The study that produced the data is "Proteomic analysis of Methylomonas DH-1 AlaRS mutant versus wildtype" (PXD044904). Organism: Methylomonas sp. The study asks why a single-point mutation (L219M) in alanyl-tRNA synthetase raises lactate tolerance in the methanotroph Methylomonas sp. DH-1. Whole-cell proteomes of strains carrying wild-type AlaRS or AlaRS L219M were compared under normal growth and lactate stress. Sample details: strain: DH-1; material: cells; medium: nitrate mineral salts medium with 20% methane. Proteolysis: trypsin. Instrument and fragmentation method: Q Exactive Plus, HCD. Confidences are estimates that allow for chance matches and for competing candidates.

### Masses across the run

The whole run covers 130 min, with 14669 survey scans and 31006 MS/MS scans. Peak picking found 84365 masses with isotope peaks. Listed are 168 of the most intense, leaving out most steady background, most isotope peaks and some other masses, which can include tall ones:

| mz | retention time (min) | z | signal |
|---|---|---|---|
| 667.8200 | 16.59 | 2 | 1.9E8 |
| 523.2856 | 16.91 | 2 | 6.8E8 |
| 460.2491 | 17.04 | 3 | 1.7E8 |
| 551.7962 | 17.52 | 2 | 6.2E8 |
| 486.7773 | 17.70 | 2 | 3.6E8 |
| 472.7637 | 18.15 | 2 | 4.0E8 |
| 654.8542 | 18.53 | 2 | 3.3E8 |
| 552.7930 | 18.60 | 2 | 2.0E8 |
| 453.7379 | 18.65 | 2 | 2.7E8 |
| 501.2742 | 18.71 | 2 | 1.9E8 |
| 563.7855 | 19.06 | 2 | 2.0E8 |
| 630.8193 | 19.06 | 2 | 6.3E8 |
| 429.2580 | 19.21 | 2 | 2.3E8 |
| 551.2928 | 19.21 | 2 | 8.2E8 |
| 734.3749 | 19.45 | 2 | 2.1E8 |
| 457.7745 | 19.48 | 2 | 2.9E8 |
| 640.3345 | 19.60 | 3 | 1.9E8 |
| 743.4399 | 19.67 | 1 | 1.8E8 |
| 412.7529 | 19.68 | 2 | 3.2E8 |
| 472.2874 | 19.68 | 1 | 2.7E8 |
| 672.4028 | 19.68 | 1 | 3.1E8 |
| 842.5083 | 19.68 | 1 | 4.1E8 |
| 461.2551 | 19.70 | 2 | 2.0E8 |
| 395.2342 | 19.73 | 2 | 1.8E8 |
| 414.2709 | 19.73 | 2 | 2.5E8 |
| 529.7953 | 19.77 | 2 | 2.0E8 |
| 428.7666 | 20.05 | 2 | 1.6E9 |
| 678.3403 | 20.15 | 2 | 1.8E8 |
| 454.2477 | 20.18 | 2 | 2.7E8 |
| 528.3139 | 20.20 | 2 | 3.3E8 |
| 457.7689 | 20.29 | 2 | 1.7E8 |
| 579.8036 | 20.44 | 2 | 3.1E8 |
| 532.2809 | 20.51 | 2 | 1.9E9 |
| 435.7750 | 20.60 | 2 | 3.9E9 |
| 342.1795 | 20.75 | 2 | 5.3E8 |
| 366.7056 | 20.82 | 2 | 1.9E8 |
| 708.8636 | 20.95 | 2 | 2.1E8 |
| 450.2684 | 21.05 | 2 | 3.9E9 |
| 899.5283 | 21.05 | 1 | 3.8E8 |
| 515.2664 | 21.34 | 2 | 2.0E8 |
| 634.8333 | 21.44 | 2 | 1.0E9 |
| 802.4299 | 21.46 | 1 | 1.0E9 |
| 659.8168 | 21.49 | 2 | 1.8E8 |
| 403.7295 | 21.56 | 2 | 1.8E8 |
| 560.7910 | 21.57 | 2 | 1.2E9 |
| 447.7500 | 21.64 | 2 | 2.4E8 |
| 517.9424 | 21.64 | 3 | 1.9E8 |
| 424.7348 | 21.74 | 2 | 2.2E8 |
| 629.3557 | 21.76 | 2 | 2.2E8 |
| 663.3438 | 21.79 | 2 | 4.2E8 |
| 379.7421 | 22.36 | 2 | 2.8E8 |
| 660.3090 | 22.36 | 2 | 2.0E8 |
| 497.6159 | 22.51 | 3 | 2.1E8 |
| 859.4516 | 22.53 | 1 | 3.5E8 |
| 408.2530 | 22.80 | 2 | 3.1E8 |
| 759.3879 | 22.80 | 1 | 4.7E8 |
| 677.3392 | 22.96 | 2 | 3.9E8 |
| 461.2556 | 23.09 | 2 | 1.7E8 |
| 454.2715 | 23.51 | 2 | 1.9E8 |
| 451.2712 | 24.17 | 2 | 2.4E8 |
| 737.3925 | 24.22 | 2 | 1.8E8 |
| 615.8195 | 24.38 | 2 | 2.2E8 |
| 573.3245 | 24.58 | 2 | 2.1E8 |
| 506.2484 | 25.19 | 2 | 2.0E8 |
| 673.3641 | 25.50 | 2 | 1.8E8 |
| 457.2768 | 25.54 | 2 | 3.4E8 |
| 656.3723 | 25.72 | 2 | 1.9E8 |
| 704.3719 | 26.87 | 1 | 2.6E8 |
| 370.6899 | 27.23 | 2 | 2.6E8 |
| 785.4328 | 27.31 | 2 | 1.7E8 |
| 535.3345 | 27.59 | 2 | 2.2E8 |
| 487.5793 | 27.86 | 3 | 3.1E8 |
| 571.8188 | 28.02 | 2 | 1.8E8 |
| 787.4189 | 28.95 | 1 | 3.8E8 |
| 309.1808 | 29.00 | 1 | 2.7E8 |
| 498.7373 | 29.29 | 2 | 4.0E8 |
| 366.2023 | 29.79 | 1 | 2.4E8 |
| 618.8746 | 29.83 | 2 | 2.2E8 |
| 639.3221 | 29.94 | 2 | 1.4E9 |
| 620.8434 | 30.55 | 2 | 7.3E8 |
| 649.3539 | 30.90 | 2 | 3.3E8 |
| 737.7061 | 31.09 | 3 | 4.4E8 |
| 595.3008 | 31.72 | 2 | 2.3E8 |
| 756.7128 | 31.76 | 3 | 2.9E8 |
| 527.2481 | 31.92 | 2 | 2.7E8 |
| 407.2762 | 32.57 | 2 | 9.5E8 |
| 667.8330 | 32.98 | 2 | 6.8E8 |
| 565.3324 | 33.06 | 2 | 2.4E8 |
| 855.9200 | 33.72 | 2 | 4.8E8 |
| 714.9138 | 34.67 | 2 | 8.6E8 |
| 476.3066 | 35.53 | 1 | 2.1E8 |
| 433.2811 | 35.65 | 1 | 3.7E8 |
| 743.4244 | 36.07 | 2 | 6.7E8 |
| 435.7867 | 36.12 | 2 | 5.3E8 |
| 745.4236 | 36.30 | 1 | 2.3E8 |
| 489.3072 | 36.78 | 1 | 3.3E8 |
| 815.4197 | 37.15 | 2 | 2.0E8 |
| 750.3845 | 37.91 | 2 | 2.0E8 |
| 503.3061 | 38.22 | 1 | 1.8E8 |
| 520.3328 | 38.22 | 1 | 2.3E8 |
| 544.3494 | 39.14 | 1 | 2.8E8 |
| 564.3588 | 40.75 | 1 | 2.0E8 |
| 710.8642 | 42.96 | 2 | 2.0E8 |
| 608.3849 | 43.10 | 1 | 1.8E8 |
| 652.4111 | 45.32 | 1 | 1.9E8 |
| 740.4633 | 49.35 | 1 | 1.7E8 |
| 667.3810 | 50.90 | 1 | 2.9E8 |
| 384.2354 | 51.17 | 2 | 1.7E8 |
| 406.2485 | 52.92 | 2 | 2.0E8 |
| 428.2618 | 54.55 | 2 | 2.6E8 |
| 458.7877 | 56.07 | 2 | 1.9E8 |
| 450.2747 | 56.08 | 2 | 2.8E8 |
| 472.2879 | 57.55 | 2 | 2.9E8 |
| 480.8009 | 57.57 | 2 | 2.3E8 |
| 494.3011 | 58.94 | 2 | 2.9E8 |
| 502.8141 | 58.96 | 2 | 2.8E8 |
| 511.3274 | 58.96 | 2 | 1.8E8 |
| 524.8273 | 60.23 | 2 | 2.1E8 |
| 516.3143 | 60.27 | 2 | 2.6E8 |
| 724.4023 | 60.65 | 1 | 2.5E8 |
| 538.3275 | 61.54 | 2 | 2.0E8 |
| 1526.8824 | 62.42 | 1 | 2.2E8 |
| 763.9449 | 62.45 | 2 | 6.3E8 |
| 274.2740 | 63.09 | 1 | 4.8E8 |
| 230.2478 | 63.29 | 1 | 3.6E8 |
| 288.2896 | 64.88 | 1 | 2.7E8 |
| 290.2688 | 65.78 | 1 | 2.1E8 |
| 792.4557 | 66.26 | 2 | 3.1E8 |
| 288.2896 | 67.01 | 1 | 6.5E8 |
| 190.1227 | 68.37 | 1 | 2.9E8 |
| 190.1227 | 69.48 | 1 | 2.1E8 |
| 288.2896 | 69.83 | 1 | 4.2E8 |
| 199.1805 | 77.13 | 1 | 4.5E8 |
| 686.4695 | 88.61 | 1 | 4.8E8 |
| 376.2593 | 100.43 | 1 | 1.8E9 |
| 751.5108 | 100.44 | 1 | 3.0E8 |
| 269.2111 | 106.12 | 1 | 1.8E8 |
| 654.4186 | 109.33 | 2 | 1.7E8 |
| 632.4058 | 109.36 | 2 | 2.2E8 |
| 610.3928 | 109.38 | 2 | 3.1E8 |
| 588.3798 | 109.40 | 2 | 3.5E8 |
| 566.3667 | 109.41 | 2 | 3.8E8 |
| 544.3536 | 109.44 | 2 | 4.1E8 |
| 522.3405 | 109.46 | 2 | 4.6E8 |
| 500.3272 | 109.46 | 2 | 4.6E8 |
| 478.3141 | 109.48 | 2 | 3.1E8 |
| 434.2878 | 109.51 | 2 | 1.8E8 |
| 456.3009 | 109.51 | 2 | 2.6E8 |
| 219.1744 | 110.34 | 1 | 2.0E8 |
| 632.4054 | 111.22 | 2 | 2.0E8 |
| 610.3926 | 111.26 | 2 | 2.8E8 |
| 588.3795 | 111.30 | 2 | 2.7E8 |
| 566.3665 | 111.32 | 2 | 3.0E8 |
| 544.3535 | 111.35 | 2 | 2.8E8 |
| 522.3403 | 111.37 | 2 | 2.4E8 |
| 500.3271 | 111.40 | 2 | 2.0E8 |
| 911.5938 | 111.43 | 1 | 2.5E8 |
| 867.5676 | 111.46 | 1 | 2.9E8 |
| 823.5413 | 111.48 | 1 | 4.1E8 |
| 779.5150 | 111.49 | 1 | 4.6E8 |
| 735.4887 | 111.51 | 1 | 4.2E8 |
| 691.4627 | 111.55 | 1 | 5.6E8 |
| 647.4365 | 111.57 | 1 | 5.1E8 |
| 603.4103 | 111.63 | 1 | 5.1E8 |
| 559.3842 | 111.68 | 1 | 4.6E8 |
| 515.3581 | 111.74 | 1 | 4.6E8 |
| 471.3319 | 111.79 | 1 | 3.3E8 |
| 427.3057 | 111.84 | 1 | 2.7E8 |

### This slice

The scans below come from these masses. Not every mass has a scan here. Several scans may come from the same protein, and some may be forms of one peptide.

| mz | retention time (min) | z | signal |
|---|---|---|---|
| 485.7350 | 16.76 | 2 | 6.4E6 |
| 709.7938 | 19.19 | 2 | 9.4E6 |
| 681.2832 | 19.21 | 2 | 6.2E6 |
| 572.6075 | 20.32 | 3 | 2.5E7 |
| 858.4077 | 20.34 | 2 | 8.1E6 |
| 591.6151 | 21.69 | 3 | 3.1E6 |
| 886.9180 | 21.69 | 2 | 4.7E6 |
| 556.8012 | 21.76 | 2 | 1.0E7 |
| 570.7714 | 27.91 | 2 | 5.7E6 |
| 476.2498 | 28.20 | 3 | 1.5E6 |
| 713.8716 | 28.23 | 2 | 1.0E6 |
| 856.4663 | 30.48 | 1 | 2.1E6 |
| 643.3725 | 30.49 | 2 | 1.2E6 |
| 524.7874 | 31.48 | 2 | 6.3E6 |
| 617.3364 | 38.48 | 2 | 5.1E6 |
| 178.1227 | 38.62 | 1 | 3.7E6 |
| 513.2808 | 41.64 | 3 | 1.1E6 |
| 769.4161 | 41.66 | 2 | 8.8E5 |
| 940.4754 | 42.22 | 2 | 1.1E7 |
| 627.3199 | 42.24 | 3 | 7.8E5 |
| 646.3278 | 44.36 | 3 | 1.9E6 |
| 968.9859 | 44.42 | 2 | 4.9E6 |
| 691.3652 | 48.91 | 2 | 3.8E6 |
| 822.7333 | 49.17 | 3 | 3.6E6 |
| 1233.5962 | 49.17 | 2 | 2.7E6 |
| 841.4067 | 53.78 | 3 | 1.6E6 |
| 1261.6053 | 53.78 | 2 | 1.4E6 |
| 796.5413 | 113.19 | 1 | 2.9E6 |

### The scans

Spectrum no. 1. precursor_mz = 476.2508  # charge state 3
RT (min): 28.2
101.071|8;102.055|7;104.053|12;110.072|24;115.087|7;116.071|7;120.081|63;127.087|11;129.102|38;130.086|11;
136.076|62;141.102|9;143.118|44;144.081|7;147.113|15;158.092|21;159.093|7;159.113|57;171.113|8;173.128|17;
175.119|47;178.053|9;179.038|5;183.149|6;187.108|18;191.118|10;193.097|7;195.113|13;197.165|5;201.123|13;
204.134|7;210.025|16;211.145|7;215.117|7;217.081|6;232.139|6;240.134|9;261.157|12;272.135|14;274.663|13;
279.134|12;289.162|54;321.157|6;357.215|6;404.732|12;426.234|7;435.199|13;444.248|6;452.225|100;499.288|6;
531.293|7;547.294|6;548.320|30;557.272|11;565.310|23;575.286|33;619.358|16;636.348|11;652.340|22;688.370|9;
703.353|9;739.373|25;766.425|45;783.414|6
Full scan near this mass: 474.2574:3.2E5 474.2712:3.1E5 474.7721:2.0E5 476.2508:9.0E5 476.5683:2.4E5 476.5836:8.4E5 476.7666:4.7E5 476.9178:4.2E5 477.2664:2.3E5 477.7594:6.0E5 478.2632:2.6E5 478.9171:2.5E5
Fragment annotation: 175.12 -> y1 | 232.14 -> y2 | 289.16 -> y3 | 452.23 -> y4 | 565.31 -> y5 | 652.34 -> y6 | 739.37 -> y7 | 357.22 -> b3 | 444.25 -> b4 | 575.29 -> b5 | 688.37 -> b6 | 158.09 -> y1-NH3 | 215.12 -> y2-NH3 | 272.14 -> y3-NH3 | 435.20 -> y4-NH3 | 426.23 -> b4-H2O | 557.27 -> b5-H2O | 547.29 -> a5 | 173.13 -> int(IS-CO) | 201.12 -> int(IS) | 104.05 -> imm. M | 136.08 -> imm. Y
Proposed sequence: KLDSMISSLYGGR
Certainty: secure

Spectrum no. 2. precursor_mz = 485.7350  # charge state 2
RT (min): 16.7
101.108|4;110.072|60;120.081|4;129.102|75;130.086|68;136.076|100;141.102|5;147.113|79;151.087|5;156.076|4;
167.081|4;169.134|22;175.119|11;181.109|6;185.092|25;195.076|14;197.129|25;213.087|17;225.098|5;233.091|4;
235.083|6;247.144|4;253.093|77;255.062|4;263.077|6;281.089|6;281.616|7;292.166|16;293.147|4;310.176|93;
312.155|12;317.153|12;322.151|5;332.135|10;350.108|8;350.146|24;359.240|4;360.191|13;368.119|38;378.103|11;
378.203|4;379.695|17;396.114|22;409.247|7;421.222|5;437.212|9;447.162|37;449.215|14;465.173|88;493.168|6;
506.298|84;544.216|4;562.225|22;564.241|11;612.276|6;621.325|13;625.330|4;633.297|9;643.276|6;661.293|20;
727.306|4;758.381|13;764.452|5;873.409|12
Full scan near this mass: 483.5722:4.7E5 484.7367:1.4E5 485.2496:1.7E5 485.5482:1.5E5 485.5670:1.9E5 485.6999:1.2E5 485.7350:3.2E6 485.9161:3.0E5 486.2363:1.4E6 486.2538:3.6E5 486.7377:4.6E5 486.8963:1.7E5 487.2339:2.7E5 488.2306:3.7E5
Fragment annotation: 147.11 -> y1 | 310.18 -> y2 | 409.25 -> y3 | 506.30 -> y4 | 621.33 -> y5 | 758.38 -> y6 | 379.70 -> y6++ | 873.41 -> y7 | 437.21 -> y7++ | 213.09 -> b2 | 350.15 -> b3 | 465.17 -> b4 | 233.09 -> b4++ | 562.23 -> b5 | 281.62 -> b5++ | 661.29 -> b6 | 129.10 -> y1-H2O | 130.09 -> y1-NH3 | 292.17 -> y2-H2O | 293.15 -> y2-NH3 | 195.08 -> b2-H2O | 332.14 -> b3-H2O | 447.16 -> b4-H2O | 544.22 -> b5-H2O | 185.09 -> a2 | 322.15 -> a3 | 633.30 -> a6 | 169.13 -> int(PV-CO) | 197.13 -> int(PV) | 225.10 -> int(DH-CO) | 253.09 -> int(DH) | 312.16 -> int(DPV) | 360.19 -> int(PVY) | 368.12 -> int(DHD) | 449.22 -> int(HDPV) | 101.11 -> imm. K | 110.07 -> imm. H | 136.08 -> imm. Y
Proposed sequence: PDHDPVYK
Certainty: secure

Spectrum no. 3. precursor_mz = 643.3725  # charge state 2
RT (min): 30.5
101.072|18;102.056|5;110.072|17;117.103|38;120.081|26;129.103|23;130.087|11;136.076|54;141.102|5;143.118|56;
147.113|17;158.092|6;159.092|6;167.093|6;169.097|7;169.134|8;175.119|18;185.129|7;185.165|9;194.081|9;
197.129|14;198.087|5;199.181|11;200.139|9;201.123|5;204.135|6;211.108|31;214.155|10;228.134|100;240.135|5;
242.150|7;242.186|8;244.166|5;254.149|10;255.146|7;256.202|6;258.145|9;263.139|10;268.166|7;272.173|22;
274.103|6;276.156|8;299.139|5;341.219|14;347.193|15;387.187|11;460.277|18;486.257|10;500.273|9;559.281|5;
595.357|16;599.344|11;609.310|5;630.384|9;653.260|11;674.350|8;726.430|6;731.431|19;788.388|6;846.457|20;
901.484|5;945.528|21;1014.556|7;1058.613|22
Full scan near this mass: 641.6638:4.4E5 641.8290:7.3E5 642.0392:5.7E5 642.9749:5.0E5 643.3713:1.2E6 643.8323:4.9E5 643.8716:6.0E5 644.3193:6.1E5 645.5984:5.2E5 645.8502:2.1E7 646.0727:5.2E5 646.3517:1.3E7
Fragment annotation: 147.11 -> y1 | 276.16 -> y2 | 347.19 -> y3 | 460.28 -> y4 | 630.38 -> y6 | 731.43 -> y7 | 846.46 -> y8 | 945.53 -> y9 | 1058.61 -> y10 | 228.13 -> b2 | 341.22 -> b3 | 129.10 -> y1-H2O | 130.09 -> y1-NH3 | 258.15 -> y2-H2O | 211.11 -> b2-NH3 | 200.14 -> a2 | 274.10 -> int(DTG) | 387.19 -> int(DTGL) | 101.07 -> imm. Q | 102.06 -> imm. E
Proposed sequence: VQIVDTGLLAEK
Certainty: secure

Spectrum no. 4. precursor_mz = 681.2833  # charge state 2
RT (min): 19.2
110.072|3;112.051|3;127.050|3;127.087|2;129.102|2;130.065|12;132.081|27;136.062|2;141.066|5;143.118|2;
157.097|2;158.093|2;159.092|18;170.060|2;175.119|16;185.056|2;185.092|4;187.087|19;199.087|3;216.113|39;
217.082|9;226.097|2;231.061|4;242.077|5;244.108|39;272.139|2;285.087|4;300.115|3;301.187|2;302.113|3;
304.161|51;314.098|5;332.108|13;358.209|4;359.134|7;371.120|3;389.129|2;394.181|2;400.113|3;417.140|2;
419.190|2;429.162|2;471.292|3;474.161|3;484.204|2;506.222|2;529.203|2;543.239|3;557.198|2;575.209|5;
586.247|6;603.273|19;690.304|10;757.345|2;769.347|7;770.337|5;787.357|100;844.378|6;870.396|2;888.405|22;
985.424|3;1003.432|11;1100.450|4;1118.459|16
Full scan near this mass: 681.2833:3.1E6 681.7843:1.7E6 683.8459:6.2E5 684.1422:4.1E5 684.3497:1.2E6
Fragment annotation: 175.12 -> y1 | 304.16 -> y2 | 419.19 -> y3 | 506.22 -> y4 | 603.27 -> y5 | 690.30 -> y6 | 787.36 -> y7 | 394.18 -> y7++ | 888.41 -> y8 | 1003.43 -> y9 | 1118.46 -> y10 | 244.11 -> b2 | 359.13 -> b3 | 474.16 -> b4 | 575.21 -> b5 | 158.09 -> y1-NH3 | 586.25 -> y5-NH3 | 769.35 -> y7-H2O | 770.34 -> y7-NH3 | 870.40 -> y8-H2O | 985.42 -> y9-H2O | 1100.45 -> y10-H2O | 226.10 -> b2-H2O | 557.20 -> b5-H2O | 216.11 -> a2 | 157.10 -> int(PS-CO) | 185.09 -> int(PS) | 217.08 -> int(DT) | 231.06 -> int(DD) | 302.11 -> int(WD) | 314.10 -> int(DDT-H2O) | 332.11 -> int(DDT) | 417.14 -> int(WDD) | 429.16 -> int(DDTP) | 484.20 -> int(PSPSD) | 159.09 -> imm. W
Proposed sequence: GWDDTPSPSDER
Certainty: secure

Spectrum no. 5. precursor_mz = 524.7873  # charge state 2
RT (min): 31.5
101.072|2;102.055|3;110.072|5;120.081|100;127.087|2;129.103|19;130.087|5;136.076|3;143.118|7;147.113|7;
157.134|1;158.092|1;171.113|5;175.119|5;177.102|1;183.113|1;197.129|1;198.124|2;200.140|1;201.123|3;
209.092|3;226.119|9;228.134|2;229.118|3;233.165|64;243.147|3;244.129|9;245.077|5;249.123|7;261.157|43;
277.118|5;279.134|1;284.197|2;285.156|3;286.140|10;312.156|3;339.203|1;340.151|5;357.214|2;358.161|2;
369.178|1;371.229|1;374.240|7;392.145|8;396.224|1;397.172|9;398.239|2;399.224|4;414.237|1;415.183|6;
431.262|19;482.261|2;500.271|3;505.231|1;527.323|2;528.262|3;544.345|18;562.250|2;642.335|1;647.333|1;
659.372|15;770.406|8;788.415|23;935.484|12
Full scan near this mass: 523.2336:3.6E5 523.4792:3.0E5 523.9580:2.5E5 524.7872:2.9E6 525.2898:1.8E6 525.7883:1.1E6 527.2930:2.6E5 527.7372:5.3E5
Fragment annotation: 147.11 -> y1 | 374.24 -> y3 | 431.26 -> y4 | 544.35 -> y5 | 659.37 -> y6 | 935.48 -> y8 | 261.16 -> b2 | 505.23 -> b4 | 788.42 -> b7 | 129.10 -> y1-H2O | 130.09 -> y1-NH3 | 244.13 -> y2-NH3 | 357.21 -> y3-NH3 | 414.24 -> y4-NH3 | 527.32 -> y5-NH3 | 243.15 -> b2-H2O | 770.41 -> b7-H2O | 233.17 -> a2 | 143.12 -> int(LG-CO) | 171.11 -> int(LG) | 200.14 -> int(LN-CO) | 201.12 -> int(DL-CO) | 228.13 -> int(LN) | 229.12 -> int(DL) | 245.08 -> int(ED) | 249.12 -> int(FE-CO) | 277.12 -> int(FE) | 284.20 -> int(LGL) | 285.16 -> int(GLN) | 286.14 -> int(DLG) | 340.15 -> int(EDL-H2O) | 358.16 -> int(EDL) | 392.15 -> int(FED) | 398.24 -> int(LGLN) | 399.22 -> int(DLGL) | 415.18 -> int(EDLG) | 102.06 -> imm. E | 120.08 -> imm. F
Proposed sequence: LFEDLGLNK
Certainty: secure

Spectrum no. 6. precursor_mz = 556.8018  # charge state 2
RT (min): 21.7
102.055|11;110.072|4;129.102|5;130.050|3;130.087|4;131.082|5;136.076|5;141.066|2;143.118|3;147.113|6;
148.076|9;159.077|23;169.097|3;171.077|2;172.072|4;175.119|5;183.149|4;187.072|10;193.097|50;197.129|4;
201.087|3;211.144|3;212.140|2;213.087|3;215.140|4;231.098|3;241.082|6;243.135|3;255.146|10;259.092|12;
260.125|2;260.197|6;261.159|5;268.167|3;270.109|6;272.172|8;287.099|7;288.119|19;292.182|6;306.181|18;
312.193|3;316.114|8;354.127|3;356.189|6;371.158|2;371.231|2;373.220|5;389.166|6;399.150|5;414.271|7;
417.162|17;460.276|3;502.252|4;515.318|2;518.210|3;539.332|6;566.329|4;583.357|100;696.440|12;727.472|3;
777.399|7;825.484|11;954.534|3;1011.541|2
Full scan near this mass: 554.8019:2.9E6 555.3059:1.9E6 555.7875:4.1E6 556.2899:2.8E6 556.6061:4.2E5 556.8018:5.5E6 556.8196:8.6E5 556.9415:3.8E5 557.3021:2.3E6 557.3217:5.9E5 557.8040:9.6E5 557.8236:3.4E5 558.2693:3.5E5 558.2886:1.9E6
Fragment annotation: 175.12 -> y1 | 272.17 -> y2 | 373.22 -> y3 | 583.36 -> y5 | 292.18 -> y5++ | 696.44 -> y6 | 825.48 -> y7 | 954.53 -> y8 | 1011.54 -> y9 | 159.08 -> b2 | 288.12 -> b3 | 417.16 -> b4 | 255.15 -> y2-NH3 | 356.19 -> y3-NH3 | 566.33 -> y5-NH3 | 141.07 -> b2-H2O | 270.11 -> b3-H2O | 399.15 -> b4-H2O | 131.08 -> a2 | 260.13 -> a3 | 389.17 -> a4 | 183.15 -> int(IP-CO) | 187.07 -> int(GE) | 197.13 -> int(IT-H2O) | 211.14 -> int(IP) | 215.14 -> int(IT) | 231.10 -> int(EE-CO) | 241.08 -> int(EE-H2O) | 243.14 -> int(EI) | 259.09 -> int(EE) | 312.19 -> int(PIT) | 316.11 -> int(GEE) | 102.06 -> imm. E
Proposed sequence: TGEEIPITPR
Certainty: secure

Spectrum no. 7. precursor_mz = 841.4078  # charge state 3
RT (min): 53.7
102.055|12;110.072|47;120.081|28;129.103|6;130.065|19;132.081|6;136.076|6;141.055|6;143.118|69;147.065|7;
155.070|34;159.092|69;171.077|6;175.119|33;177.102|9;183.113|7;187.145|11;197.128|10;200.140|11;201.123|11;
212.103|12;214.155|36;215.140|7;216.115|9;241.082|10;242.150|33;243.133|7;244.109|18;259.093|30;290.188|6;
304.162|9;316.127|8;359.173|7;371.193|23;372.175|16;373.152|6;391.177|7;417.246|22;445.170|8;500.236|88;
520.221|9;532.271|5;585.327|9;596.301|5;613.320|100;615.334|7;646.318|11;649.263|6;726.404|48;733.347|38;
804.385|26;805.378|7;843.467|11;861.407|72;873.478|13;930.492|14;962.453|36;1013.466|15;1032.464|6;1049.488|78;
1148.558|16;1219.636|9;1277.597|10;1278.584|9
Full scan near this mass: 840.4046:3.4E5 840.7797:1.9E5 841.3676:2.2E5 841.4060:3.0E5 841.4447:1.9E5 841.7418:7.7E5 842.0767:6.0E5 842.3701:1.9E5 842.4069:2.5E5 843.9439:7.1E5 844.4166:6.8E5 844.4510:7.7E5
Fragment annotation: 175.12 -> y1 | 304.16 -> y2 | 417.25 -> y3 | 532.27 -> y4 | 646.32 -> y5 | 733.35 -> y6 | 804.39 -> y7 | 861.41 -> y8 | 962.45 -> y9 | 1049.49 -> y10 | 1148.56 -> y11 | 1277.60 -> y12 | 242.15 -> b2 | 371.19 -> b3 | 500.24 -> b4 | 613.32 -> b5 | 726.40 -> b6 | 873.48 -> b7 | 930.49 -> b8 | 1032.46 -> y10-NH3 | 143.12 -> a1 | 214.16 -> a2 | 585.33 -> a5 | 215.14 -> int(EL-CO) | 216.12 -> int(GW-CO) | 241.08 -> int(EE-H2O) | 243.13 -> int(EL) | 244.11 -> int(GW) | 259.09 -> int(EE) | 316.13 -> int(WE) | 372.18 -> int(EEL) | 373.15 -> int(GWE) | 391.18 -> int(FGW) | 445.17 -> int(WEE) | 520.22 -> int(FGWE) | 102.06 -> imm. E | 120.08 -> imm. F | 159.09 -> imm. W
Proposed sequence: [Carbamidomethyl]-IAEELIFGWEEVSTGASNDIER
Certainty: favoured

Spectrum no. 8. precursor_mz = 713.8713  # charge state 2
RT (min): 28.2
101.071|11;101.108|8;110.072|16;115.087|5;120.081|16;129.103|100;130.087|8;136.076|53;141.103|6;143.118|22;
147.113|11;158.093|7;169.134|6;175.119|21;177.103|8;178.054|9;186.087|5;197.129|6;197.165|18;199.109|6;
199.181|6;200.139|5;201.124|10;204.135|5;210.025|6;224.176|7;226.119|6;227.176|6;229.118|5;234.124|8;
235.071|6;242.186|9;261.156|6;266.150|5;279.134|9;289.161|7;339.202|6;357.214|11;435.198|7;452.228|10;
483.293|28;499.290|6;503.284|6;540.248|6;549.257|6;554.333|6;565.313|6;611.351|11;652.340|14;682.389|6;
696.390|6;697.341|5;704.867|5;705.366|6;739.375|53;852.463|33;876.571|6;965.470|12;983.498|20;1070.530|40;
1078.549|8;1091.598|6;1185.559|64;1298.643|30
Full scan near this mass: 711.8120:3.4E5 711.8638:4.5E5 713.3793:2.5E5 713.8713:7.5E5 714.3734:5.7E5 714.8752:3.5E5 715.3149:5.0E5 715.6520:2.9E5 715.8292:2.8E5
The same neutral mass as scan 1, at another charge and at about the same time. Recurring here: that scan's b3, y1, y3, y4, y5, y6 and y7.
Fragment annotation: 175.12 -> y1 | 289.16 -> y3 | 452.23 -> y4 | 565.31 -> y5 | 652.34 -> y6 | 739.38 -> y7 | 852.46 -> y8 | 983.50 -> y9 | 1070.53 -> y10 | 1185.56 -> y11 | 1298.64 -> y12 | 242.19 -> b2 | 357.21 -> b3 | 158.09 -> y1-NH3 | 435.20 -> y4-NH3 | 224.18 -> b2-H2O | 339.20 -> b3-H2O | 101.11 -> a1 | 704.87 -> p-H2O++ | 705.37 -> p-NH3++ | 201.12 -> int(IS) | 229.12 -> int(LD) | 136.08 -> imm. Y
Proposed sequence: KLDSMISSLYGGR
Certainty: secure

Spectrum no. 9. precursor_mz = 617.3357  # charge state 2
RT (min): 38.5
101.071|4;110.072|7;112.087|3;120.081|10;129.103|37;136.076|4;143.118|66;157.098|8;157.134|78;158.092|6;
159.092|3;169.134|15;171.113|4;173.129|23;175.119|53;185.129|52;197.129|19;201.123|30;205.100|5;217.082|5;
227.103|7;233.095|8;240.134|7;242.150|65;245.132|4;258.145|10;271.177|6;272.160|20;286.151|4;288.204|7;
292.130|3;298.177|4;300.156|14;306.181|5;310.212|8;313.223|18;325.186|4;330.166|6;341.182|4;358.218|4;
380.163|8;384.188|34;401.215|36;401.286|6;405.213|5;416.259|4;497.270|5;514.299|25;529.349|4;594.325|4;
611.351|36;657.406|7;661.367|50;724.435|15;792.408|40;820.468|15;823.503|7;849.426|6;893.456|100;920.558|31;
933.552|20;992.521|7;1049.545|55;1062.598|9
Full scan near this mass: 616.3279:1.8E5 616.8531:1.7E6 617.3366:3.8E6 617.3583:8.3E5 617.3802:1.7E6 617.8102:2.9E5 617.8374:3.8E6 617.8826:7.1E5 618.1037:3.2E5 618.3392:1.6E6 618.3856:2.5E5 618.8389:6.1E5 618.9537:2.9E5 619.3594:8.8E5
Fragment annotation: 175.12 -> y1 | 401.22 -> y3 | 514.30 -> y4 | 661.37 -> y5 | 792.41 -> y6 | 893.46 -> y7 | 992.52 -> y8 | 1049.55 -> y9 | 185.13 -> b2 | 242.15 -> b3 | 158.09 -> y1-NH3 | 286.15 -> y2-H2O | 384.19 -> y3-NH3 | 497.27 -> y4-NH3 | 157.13 -> a2 | 129.10 -> int(GV-CO) | 143.12 -> int(LG-CO) | 157.10 -> int(GV) | 171.11 -> int(LG) | 173.13 -> int(VT-CO) | 201.12 -> int(VT) | 205.10 -> int(TM-CO) | 227.10 -> int(PE) | 233.10 -> int(TM) | 240.13 -> int(GVT-H2O) | 258.15 -> int(GVT) | 380.16 -> int(TMF) | 112.09 -> imm. R-NH3 | 120.08 -> imm. F
Proposed sequence: ALGVTMFLPER
Certainty: secure

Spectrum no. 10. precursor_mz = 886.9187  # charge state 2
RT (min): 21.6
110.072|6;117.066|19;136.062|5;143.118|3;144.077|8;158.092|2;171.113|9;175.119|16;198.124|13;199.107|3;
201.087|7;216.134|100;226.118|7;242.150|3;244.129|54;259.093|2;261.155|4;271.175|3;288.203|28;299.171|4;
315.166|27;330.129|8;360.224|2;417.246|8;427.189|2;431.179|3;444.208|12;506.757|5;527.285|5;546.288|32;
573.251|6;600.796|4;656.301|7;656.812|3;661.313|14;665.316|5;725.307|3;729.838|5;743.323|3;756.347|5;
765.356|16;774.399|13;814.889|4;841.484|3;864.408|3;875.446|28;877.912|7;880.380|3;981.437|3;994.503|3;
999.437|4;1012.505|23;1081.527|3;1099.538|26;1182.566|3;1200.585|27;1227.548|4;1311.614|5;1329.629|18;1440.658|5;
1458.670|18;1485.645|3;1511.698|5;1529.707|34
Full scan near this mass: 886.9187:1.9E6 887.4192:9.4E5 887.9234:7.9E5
Fragment annotation: 175.12 -> y1 | 288.20 -> y2 | 417.25 -> y3 | 546.29 -> y4 | 661.31 -> y5 | 774.40 -> y6 | 875.45 -> y7 | 1012.51 -> y8 | 506.76 -> y8++ | 1099.54 -> y9 | 1200.59 -> y10 | 600.80 -> y10++ | 1329.63 -> y11 | 665.32 -> y11++ | 1458.67 -> y12 | 729.84 -> y12++ | 1529.71 -> y13 | 765.36 -> y13++ | 814.89 -> y14++ | 244.13 -> b2 | 315.17 -> b3 | 444.21 -> b4 | 573.25 -> b5 | 999.44 -> b9 | 1227.55 -> b11 | 1485.65 -> b13 | 743.32 -> b13++ | 158.09 -> y1-NH3 | 271.18 -> y2-NH3 | 994.50 -> y8-H2O | 1081.53 -> y9-H2O | 1182.57 -> y10-H2O | 1311.61 -> y11-H2O | 1440.66 -> y12-H2O | 1511.70 -> y13-H2O | 756.35 -> y13-H2O++ | 226.12 -> b2-H2O | 880.38 -> b8-H2O | 117.07 -> a1 | 216.13 -> a2 | 877.91 -> p-H2O++ | 143.12 -> int(VA-CO) | 171.11 -> int(VA) | 201.09 -> int(AE) | 259.09 -> int(EE) | 330.13 -> int(AEE) | 431.18 -> int(AEET) | 110.07 -> imm. H
Proposed sequence: [Carbamidomethyl]-SVAEETSHTIDEEIR
Certainty: probable

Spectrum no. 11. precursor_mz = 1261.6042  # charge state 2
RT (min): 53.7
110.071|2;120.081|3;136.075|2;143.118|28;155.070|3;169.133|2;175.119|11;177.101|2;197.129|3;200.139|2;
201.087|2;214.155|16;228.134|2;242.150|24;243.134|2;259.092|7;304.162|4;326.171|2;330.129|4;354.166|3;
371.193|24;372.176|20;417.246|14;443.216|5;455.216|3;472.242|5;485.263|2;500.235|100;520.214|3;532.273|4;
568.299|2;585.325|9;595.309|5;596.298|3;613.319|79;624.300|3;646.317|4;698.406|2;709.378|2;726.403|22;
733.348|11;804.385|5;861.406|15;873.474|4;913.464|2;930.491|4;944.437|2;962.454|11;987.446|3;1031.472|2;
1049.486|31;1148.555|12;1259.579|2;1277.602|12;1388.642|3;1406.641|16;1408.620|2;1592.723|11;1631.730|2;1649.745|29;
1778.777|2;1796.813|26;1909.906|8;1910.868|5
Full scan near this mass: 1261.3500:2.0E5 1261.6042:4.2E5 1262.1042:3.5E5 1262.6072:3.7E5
Fragment annotation: 175.12 -> y1 | 304.16 -> y2 | 417.25 -> y3 | 532.27 -> y4 | 646.32 -> y5 | 733.35 -> y6 | 804.39 -> y7 | 861.41 -> y8 | 962.45 -> y9 | 1049.49 -> y10 | 1148.56 -> y11 | 1277.60 -> y12 | 1406.64 -> y13 | 1592.72 -> y14 | 1649.75 -> y15 | 1796.81 -> y16 | 1909.91 -> y17 | 242.15 -> b2 | 371.19 -> b3 | 500.24 -> b4 | 613.32 -> b5 | 726.40 -> b6 | 873.47 -> b7 | 930.49 -> b8 | 944.44 -> y9-H2O | 1031.47 -> y10-H2O | 1259.58 -> y12-H2O | 1388.64 -> y13-H2O | 1631.73 -> y15-H2O | 595.31 -> b5-H2O | 143.12 -> a1 | 214.16 -> a2 | 472.24 -> a4 | 585.33 -> a5 | 698.41 -> a6 | 201.09 -> int(AE) | 243.13 -> int(EL) | 259.09 -> int(EE) | 330.13 -> int(AEE) | 354.17 -> int(EEL-H2O) | 372.18 -> int(EEL) | 443.22 -> int(AEEL) | 485.26 -> int(EELI) | 120.08 -> imm. F
Proposed sequence: [Carbamidomethyl]-IAEELIFGWEEVSTGASNDIER
Certainty: favoured

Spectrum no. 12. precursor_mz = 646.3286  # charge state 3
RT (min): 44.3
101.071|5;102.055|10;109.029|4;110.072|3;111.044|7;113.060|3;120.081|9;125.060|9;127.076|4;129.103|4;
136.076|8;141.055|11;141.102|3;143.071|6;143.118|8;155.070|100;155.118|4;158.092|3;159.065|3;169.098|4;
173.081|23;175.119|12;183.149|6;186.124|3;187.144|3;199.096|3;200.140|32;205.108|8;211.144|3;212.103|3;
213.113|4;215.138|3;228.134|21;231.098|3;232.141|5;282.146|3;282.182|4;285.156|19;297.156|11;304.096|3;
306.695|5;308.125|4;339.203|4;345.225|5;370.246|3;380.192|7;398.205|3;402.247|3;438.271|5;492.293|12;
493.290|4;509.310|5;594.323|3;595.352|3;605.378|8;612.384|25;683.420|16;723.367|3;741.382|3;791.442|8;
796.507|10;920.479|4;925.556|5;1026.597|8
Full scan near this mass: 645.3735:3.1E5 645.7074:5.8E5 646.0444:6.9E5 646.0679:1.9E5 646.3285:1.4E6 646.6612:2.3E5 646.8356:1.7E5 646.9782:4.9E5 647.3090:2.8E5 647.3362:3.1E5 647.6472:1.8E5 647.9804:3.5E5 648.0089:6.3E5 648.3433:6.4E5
Fragment annotation: 175.12 -> y1 | 232.14 -> y2 | 345.23 -> y3 | 492.29 -> y4 | 605.38 -> y5 | 791.44 -> y7 | 920.48 -> y8 | 228.13 -> b2 | 438.27 -> b4 | 509.31 -> b5 | 158.09 -> y1-NH3 | 143.12 -> a1 | 200.14 -> a2 | 282.18 -> int(PLA) | 339.20 -> int(GPLA) | 102.06 -> imm. E | 120.08 -> imm. F | 136.08 -> imm. Y
Proposed sequence: [Carbamidomethyl]-LGPLAYSEEEGEIFLGR
Certainty: favoured

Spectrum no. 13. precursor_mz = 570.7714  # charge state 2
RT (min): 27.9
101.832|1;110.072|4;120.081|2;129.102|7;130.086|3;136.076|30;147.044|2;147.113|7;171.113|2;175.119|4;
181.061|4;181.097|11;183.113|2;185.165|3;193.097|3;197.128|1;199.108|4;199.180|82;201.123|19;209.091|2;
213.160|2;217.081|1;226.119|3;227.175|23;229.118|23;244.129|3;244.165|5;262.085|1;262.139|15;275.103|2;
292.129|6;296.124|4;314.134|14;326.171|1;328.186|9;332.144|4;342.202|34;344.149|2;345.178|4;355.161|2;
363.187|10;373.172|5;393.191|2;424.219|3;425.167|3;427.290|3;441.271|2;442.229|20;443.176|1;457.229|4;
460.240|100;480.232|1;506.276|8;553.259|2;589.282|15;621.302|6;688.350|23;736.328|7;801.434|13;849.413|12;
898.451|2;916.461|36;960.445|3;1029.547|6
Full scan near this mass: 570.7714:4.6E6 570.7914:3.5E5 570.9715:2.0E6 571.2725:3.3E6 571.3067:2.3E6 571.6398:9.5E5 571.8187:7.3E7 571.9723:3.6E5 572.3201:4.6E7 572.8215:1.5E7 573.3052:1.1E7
Fragment annotation: 175.12 -> y1 | 393.19 -> y3 | 506.28 -> y4 | 621.30 -> y5 | 736.33 -> y6 | 849.41 -> y7 | 292.13 -> b2 | 960.45 -> y8-NH3 | 480.23 -> y8-H2O++ | 275.10 -> b2-NH3 | 136.08 -> imm. Y
Proposed sequence: YQIDDLMSR
Certainty: probable

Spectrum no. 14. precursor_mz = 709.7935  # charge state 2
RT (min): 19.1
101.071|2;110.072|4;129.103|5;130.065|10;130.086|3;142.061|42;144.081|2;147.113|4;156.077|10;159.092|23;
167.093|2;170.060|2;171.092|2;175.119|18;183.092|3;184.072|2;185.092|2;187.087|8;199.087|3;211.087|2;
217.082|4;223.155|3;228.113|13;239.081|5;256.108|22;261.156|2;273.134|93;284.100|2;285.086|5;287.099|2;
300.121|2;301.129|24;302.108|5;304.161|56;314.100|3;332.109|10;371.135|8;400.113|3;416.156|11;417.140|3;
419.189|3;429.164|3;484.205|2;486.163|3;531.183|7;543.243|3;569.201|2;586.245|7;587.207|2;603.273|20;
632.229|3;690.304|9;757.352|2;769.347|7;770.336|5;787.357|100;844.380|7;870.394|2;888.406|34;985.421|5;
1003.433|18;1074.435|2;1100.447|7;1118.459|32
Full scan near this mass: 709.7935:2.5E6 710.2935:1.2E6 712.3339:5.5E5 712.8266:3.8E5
Against scan 4, the neutral mass is about 57.02 Da heavier. The peaks in common include scan 4's y2, y3, y5, y6, y7, y8, y9 and y10. Shifted by that mass: scan 4's b2 to 301.13, b3 to 416.16, b4 to 531.18, b5 to 632.23.
Fragment annotation: 175.12 -> y1 | 304.16 -> y2 | 419.19 -> y3 | 603.27 -> y5 | 690.30 -> y6 | 787.36 -> y7 | 888.41 -> y8 | 1003.43 -> y9 | 1118.46 -> y10 | 301.13 -> b2 | 416.16 -> b3 | 531.18 -> b4 | 632.23 -> b5 | 586.25 -> y5-NH3 | 769.35 -> y7-H2O | 770.34 -> y7-NH3 | 870.39 -> y8-H2O | 985.42 -> y9-H2O | 1100.45 -> y10-H2O | 273.13 -> a2 | 185.09 -> int(PS) | 217.08 -> int(DT) | 300.12 -> int(PSD) | 314.10 -> int(DDT-H2O) | 332.11 -> int(DDT) | 417.14 -> int(WDD) | 429.16 -> int(DDTP) | 484.21 -> int(PSPSD) | 159.09 -> imm. W
Proposed sequence: [Carbamidomethyl]-GWDDTPSPSDER
Certainty: favoured

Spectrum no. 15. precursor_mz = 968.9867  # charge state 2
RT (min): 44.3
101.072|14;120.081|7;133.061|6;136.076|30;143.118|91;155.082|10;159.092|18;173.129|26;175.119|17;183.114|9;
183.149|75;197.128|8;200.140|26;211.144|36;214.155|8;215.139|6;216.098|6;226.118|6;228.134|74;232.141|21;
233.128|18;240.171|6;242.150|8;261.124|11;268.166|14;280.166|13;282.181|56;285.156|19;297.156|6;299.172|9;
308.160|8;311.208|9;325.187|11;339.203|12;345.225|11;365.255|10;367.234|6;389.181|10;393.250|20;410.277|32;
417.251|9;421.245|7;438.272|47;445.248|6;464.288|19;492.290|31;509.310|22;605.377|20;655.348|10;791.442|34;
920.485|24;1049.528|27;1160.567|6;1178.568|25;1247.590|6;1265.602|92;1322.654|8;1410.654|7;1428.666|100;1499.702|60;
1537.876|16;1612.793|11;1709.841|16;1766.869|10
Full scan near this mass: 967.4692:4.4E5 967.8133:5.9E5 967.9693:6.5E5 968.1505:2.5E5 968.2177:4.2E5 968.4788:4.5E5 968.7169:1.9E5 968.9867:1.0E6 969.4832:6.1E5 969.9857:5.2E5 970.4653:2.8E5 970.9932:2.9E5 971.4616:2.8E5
Fragment annotation: 175.12 -> y1 | 232.14 -> y2 | 345.23 -> y3 | 492.29 -> y4 | 605.38 -> y5 | 791.44 -> y7 | 920.49 -> y8 | 1049.53 -> y9 | 1178.57 -> y10 | 1265.60 -> y11 | 1428.67 -> y12 | 1499.70 -> y13 | 1612.79 -> y14 | 1709.84 -> y15 | 1766.87 -> y16 | 228.13 -> b2 | 325.19 -> b3 | 438.27 -> b4 | 509.31 -> b5 | 1160.57 -> y10-H2O | 1247.59 -> y11-H2O | 1410.65 -> y12-H2O | 143.12 -> a1 | 200.14 -> a2 | 410.28 -> a4 | 155.08 -> int(GP) | 183.15 -> int(PL-CO) | 211.14 -> int(PL) | 268.17 -> int(GPL) | 282.18 -> int(PLA) | 339.20 -> int(GPLA) | 445.25 -> int(PLAY) | 120.08 -> imm. F | 136.08 -> imm. Y
Proposed sequence: [Carbamidomethyl]-LGPLAYSEEEGEIFLGR
Certainty: probable

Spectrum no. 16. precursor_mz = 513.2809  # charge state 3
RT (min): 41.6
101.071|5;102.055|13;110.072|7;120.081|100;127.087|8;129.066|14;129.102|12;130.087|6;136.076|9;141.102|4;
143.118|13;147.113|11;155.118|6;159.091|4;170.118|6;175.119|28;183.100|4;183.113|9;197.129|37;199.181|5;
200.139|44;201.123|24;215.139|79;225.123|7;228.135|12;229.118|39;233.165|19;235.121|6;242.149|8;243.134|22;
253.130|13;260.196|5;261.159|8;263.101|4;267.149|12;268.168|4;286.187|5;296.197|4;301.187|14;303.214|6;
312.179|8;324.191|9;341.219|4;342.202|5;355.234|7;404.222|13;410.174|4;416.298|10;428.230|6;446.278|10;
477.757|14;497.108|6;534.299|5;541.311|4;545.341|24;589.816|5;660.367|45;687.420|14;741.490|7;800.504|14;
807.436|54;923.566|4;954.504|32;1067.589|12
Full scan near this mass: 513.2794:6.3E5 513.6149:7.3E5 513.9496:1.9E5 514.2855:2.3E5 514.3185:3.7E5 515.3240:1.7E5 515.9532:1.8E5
Fragment annotation: 175.12 -> y1 | 303.21 -> y2 | 416.30 -> y3 | 545.34 -> y4 | 660.37 -> y5 | 807.44 -> y6 | 404.22 -> y6++ | 954.50 -> y7 | 477.76 -> y7++ | 1067.59 -> y8 | 534.30 -> y8++ | 243.13 -> b2 | 342.20 -> b3 | 286.19 -> y2-NH3 | 200.14 -> y3-NH3++ | 589.82 -> y9-H2O++ | 225.12 -> b2-H2O | 324.19 -> b3-H2O | 102.06 -> a1 | 215.14 -> a2 | 201.12 -> int(VE-CO) | 229.12 -> int(VE) | 233.17 -> int(LF-CO) | 261.16 -> int(LF) | 263.10 -> int(FD) | 410.17 -> int(FFD) | 120.08 -> imm. F
Proposed sequence: EIVELFFDEIKR
Certainty: secure

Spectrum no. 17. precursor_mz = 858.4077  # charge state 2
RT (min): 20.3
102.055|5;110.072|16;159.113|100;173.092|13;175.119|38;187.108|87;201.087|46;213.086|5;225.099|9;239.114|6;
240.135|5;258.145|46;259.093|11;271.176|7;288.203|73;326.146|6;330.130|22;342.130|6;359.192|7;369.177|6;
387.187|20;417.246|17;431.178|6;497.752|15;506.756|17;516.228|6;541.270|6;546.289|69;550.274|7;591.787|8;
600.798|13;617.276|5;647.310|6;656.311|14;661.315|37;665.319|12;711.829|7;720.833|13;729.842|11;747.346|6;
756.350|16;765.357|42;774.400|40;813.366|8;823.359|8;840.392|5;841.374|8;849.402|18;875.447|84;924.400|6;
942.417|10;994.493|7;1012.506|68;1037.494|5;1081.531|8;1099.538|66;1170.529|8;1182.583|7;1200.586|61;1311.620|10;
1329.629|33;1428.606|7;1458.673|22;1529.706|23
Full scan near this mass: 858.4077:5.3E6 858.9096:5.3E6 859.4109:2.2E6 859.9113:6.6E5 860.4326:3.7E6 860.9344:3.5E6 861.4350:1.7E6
Against scan 10, this peptide measures about 57.02 Da lighter. The peaks in common include that scan's y10, y10++, y11, y11++, y12, y12++, y13 and y13++. Shifted by that mass: scan 10's b2 to 187.11, b3 to 258.15, b4 to 387.19, b5 to 516.23, b9 to 942.42.
Fragment annotation: 175.12 -> y1 | 288.20 -> y2 | 417.25 -> y3 | 546.29 -> y4 | 661.32 -> y5 | 774.40 -> y6 | 875.45 -> y7 | 1012.51 -> y8 | 506.76 -> y8++ | 1099.54 -> y9 | 550.27 -> y9++ | 1200.59 -> y10 | 600.80 -> y10++ | 1329.63 -> y11 | 665.32 -> y11++ | 1458.67 -> y12 | 729.84 -> y12++ | 1529.71 -> y13 | 765.36 -> y13++ | 187.11 -> b2 | 258.15 -> b3 | 387.19 -> b4 | 516.23 -> b5 | 617.28 -> b6 | 841.37 -> b8 | 942.42 -> b9 | 1170.53 -> b11 | 1428.61 -> b13 | 271.18 -> y2-NH3 | 994.49 -> y8-H2O | 497.75 -> y8-H2O++ | 1081.53 -> y9-H2O | 541.27 -> y9-H2O++ | 1182.58 -> y10-H2O | 591.79 -> y10-H2O++ | 1311.62 -> y11-H2O | 656.31 -> y11-H2O++ | 720.83 -> y12-H2O++ | 756.35 -> y13-H2O++ | 240.14 -> b3-H2O | 369.18 -> b4-H2O | 823.36 -> b8-H2O | 924.40 -> b9-H2O | 1037.49 -> b10-H2O | 159.11 -> a2 | 359.19 -> a4 | 849.40 -> p-H2O++ | 173.09 -> int(AE-CO) | 201.09 -> int(AE) | 225.10 -> int(SH) | 239.11 -> int(HT) | 259.09 -> int(EE) | 326.15 -> int(TSH) | 330.13 -> int(AEE) | 431.18 -> int(AEET) | 102.06 -> imm. E | 110.07 -> imm. H
Proposed sequence: SVAEETSHTIDEEIR
Certainty: secure

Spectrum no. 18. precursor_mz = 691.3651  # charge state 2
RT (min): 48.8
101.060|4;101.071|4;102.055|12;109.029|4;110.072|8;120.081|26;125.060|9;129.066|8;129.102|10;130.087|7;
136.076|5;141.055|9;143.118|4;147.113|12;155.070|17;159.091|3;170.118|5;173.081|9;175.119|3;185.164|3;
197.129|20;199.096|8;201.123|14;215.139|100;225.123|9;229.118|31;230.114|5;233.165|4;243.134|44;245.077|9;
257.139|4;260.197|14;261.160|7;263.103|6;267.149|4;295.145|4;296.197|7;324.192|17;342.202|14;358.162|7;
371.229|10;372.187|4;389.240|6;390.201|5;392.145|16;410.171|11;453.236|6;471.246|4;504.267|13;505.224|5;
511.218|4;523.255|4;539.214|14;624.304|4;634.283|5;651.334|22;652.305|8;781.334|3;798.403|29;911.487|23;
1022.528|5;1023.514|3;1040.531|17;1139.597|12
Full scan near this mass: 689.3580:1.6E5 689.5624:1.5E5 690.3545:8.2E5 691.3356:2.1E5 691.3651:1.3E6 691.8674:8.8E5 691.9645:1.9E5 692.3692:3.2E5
Relative to scan 16, the neutral mass is about 156.11 Da lighter. The peaks in common include scan 16's b2 and b3. Shifted by that mass: that scan's y2 to 147.11 (y1 here), y3 to 260.20 (y2 here), y4 to 389.24 (y3 here), y5 to 504.27 (y4 here), y6 to 651.33 (y5 here).
Fragment annotation: 147.11 -> y1 | 260.20 -> y2 | 389.24 -> y3 | 504.27 -> y4 | 651.33 -> y5 | 798.40 -> y6 | 911.49 -> y7 | 1040.53 -> y8 | 1139.60 -> y9 | 243.13 -> b2 | 342.20 -> b3 | 471.25 -> b4 | 129.10 -> y1-H2O | 130.09 -> y1-NH3 | 371.23 -> y3-H2O | 1022.53 -> y8-H2O | 225.12 -> b2-H2O | 324.19 -> b3-H2O | 453.24 -> b4-H2O | 102.06 -> a1 | 215.14 -> a2 | 201.12 -> int(VE-CO) | 229.12 -> int(VE) | 233.17 -> int(LF-CO) | 245.08 -> int(DE) | 261.16 -> int(LF) | 263.10 -> int(FD) | 267.15 -> int(FF-CO) | 295.15 -> int(FF) | 358.16 -> int(DEI) | 390.20 -> int(ELF) | 392.15 -> int(FDE) | 410.17 -> int(FFD) | 523.26 -> int(LFFD) | 539.21 -> int(FFDE) | 120.08 -> imm. F
Proposed sequence: EIVELFFDEIK
Certainty: secure

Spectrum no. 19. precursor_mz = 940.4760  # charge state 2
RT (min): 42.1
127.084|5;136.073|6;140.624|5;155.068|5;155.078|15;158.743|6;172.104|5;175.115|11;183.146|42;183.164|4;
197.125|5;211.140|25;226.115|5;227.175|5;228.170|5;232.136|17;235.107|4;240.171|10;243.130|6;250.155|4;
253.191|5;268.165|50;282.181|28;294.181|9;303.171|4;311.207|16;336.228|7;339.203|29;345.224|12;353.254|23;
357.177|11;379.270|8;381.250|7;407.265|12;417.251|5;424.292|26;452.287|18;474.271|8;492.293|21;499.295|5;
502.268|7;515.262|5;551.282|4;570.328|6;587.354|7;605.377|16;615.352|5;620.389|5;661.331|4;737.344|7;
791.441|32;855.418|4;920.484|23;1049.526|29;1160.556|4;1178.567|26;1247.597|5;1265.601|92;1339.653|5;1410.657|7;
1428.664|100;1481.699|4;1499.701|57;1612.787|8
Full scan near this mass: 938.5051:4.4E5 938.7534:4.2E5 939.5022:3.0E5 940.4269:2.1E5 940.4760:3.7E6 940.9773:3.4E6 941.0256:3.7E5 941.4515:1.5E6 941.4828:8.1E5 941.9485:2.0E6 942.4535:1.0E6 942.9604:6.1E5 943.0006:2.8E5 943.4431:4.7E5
Against scan 15, this peptide measures about 57.02 Da lighter. Recurring here: that scan's y7, y8, y9, y10, y11, y12, y13 and y14. Moved by the same mass: that scan's b3 to 268.17, b4 to 381.25, b5 to 452.29.
Fragment annotation: 345.22 -> y3 | 492.29 -> y4 | 605.38 -> y5 | 791.44 -> y7 | 920.48 -> y8 | 1049.53 -> y9 | 1178.57 -> y10 | 1265.60 -> y11 | 1428.66 -> y12 | 1499.70 -> y13 | 1612.79 -> y14 | 855.42 -> y15++ | 268.17 -> b3 | 381.25 -> b4 | 452.29 -> b5 | 615.35 -> b6 | 1160.56 -> y10-H2O | 1247.60 -> y11-H2O | 1410.66 -> y12-H2O | 1481.70 -> y13-H2O | 250.16 -> b3-H2O | 240.17 -> a3 | 353.25 -> a4 | 424.29 -> a5 | 587.35 -> a6 | 235.11 -> int(AY) | 282.18 -> int(PLA) | 339.20 -> int(GPLA)
Proposed sequence: LGPLAYSEEEGEIFLGR
Certainty: secure

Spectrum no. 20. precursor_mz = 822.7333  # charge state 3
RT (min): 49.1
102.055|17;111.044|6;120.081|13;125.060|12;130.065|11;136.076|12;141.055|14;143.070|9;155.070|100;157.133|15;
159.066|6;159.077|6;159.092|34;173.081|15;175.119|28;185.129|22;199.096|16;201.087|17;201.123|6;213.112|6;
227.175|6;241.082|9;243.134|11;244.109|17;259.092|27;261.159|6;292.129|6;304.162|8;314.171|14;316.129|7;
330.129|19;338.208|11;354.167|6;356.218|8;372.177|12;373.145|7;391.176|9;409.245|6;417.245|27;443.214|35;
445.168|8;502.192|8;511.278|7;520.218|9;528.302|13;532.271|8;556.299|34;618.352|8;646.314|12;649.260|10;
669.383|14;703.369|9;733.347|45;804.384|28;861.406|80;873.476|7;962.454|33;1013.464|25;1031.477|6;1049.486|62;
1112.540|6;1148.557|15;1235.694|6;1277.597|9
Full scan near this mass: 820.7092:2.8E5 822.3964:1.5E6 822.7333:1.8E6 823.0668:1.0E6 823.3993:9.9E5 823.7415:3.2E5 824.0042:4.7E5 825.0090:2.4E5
Fragment annotation: 175.12 -> y1 | 304.16 -> y2 | 417.25 -> y3 | 532.27 -> y4 | 646.31 -> y5 | 733.35 -> y6 | 804.38 -> y7 | 861.41 -> y8 | 962.45 -> y9 | 1049.49 -> y10 | 1148.56 -> y11 | 1277.60 -> y12 | 185.13 -> b2 | 314.17 -> b3 | 443.21 -> b4 | 556.30 -> b5 | 669.38 -> b6 | 873.48 -> b8 | 1031.48 -> y10-H2O | 157.13 -> a2 | 528.30 -> a5 | 159.08 -> int(TG) | 201.09 -> int(AE) | 227.18 -> int(LI) | 241.08 -> int(EE-H2O) | 243.13 -> int(EL) | 244.11 -> int(GW) | 259.09 -> int(EE) | 261.16 -> int(IF) | 316.13 -> int(WE) | 330.13 -> int(AEE) | 338.21 -> int(ELI-H2O) | 354.17 -> int(EEL-H2O) | 356.22 -> int(ELI) | 372.18 -> int(EEL) | 391.18 -> int(FGW) | 445.17 -> int(WEE) | 502.19 -> int(GWEE) | 520.22 -> int(FGWE) | 102.06 -> imm. E | 120.08 -> imm. F | 159.09 -> imm. W
Proposed sequence: IAEELIFGWEEVSTGASNDIER picked at isotope +1
Certainty: secure

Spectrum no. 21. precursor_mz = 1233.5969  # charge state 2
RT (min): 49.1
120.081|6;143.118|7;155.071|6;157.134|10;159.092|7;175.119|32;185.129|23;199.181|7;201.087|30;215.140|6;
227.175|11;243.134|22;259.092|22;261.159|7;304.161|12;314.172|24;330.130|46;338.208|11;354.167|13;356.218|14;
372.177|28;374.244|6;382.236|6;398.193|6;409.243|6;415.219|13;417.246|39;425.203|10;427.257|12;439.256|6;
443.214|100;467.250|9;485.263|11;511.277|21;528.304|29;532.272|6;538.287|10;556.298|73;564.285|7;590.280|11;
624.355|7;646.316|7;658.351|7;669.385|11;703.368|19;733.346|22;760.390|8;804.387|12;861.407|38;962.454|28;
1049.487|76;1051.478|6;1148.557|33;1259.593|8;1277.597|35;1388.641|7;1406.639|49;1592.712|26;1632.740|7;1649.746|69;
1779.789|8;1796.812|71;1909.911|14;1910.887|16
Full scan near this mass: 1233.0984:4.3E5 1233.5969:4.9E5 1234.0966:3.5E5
Fragment annotation: 175.12 -> y1 | 304.16 -> y2 | 417.25 -> y3 | 532.27 -> y4 | 646.32 -> y5 | 733.35 -> y6 | 804.39 -> y7 | 861.41 -> y8 | 962.45 -> y9 | 1049.49 -> y10 | 1148.56 -> y11 | 1277.60 -> y12 | 1406.64 -> y13 | 1592.71 -> y14 | 1649.75 -> y15 | 1796.81 -> y16 | 185.13 -> b2 | 314.17 -> b3 | 443.21 -> b4 | 556.30 -> b5 | 669.39 -> b6 | 1259.59 -> y12-H2O | 1388.64 -> y13-H2O | 1779.79 -> y16-NH3 | 425.20 -> b4-H2O | 538.29 -> b5-H2O | 157.13 -> a2 | 415.22 -> a4 | 528.30 -> a5 | 199.18 -> int(LI-CO) | 201.09 -> int(AE) | 215.14 -> int(EL-CO) | 227.18 -> int(LI) | 243.13 -> int(EL) | 259.09 -> int(EE) | 261.16 -> int(IF) | 330.13 -> int(AEE) | 338.21 -> int(ELI-H2O) | 354.17 -> int(EEL-H2O) | 356.22 -> int(ELI) | 372.18 -> int(EEL) | 374.24 -> int(LIF) | 485.26 -> int(EELI) | 120.08 -> imm. F | 159.09 -> imm. W
Proposed sequence: IAEELIFGWEEVSTGASNDIER picked at isotope +1
Certainty: secure

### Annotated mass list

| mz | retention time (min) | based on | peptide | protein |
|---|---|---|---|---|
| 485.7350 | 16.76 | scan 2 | PDHDPVYK | hflB |
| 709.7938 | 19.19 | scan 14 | [Carbamidomethyl]-GWDDTPSPSDER (uncertain) | hflB, if the peptide is right |
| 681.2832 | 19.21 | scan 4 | GWDDTPSPSDER | hflB |
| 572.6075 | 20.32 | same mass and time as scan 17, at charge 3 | SVAEETSHTIDEEIR | hflB |
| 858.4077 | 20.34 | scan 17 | SVAEETSHTIDEEIR | hflB |
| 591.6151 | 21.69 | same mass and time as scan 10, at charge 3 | [Carbamidomethyl]-SVAEETSHTIDEEIR | hflB |
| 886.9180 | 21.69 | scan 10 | [Carbamidomethyl]-SVAEETSHTIDEEIR | hflB |
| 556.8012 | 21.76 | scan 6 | TGEEIPITPR | ihfA |
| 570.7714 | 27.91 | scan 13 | YQIDDLMSR | hflB |
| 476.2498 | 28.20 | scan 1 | KLDSMISSLYGGR | hflB |
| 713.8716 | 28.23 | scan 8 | KLDSMISSLYGGR | hflB |
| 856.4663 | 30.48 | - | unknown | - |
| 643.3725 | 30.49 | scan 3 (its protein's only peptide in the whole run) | VQIVDTGLLAEK | SURF1-like protein (A0AA91DDC1) (rests on one peptide) |
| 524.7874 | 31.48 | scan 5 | LFEDLGLNK | ihfA |
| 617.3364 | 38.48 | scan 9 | ALGVTMFLPER | hflB |
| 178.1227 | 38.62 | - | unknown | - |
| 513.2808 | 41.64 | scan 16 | EIVELFFDEIKR | ihfA |
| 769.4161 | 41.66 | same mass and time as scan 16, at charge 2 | EIVELFFDEIKR | ihfA |
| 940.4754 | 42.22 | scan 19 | LGPLAYSEEEGEIFLGR | hflB |
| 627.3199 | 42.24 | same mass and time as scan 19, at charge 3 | LGPLAYSEEEGEIFLGR | hflB |
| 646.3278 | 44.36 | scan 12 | [Carbamidomethyl]-LGPLAYSEEEGEIFLGR (uncertain) | hflB, if the peptide is right |
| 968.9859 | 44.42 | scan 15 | [Carbamidomethyl]-LGPLAYSEEEGEIFLGR | hflB |
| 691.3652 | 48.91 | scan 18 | EIVELFFDEIK | ihfA |
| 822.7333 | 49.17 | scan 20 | IAEELIFGWEEVSTGASNDIER picked at isotope +1 | hflB |
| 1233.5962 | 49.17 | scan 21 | IAEELIFGWEEVSTGASNDIER picked at isotope +1 | hflB |
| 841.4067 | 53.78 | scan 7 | [Carbamidomethyl]-IAEELIFGWEEVSTGASNDIER (uncertain) | hflB, if the peptide is right |
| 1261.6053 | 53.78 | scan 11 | [Carbamidomethyl]-IAEELIFGWEEVSTGASNDIER (uncertain) | hflB, if the peptide is right |
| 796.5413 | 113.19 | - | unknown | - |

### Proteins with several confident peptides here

- Scans 1, 2, 4, 8, 9, 10, 13, 15, 17, 19, 20 and 21: 8 peptides of ATP-dependent zinc metalloprotease FtsH (hflB, A0AA91I5S8, Methylomonas koyamae). These scans cover residues 432-439, 448-458, 467-501, 519-535, 542-556, 593-601 and 609-620 of its 641 residues. Scans 7, 11, 12 and 14 may belong here too.
- Scans 5, 6, 16 and 18: 4 peptides of Integration host factor subunit alpha (ihfA, A0A177N5I1, Methylomonas koyamae). These scans cover residues 13-21, 26-37 and 68-77 of its 99 residues.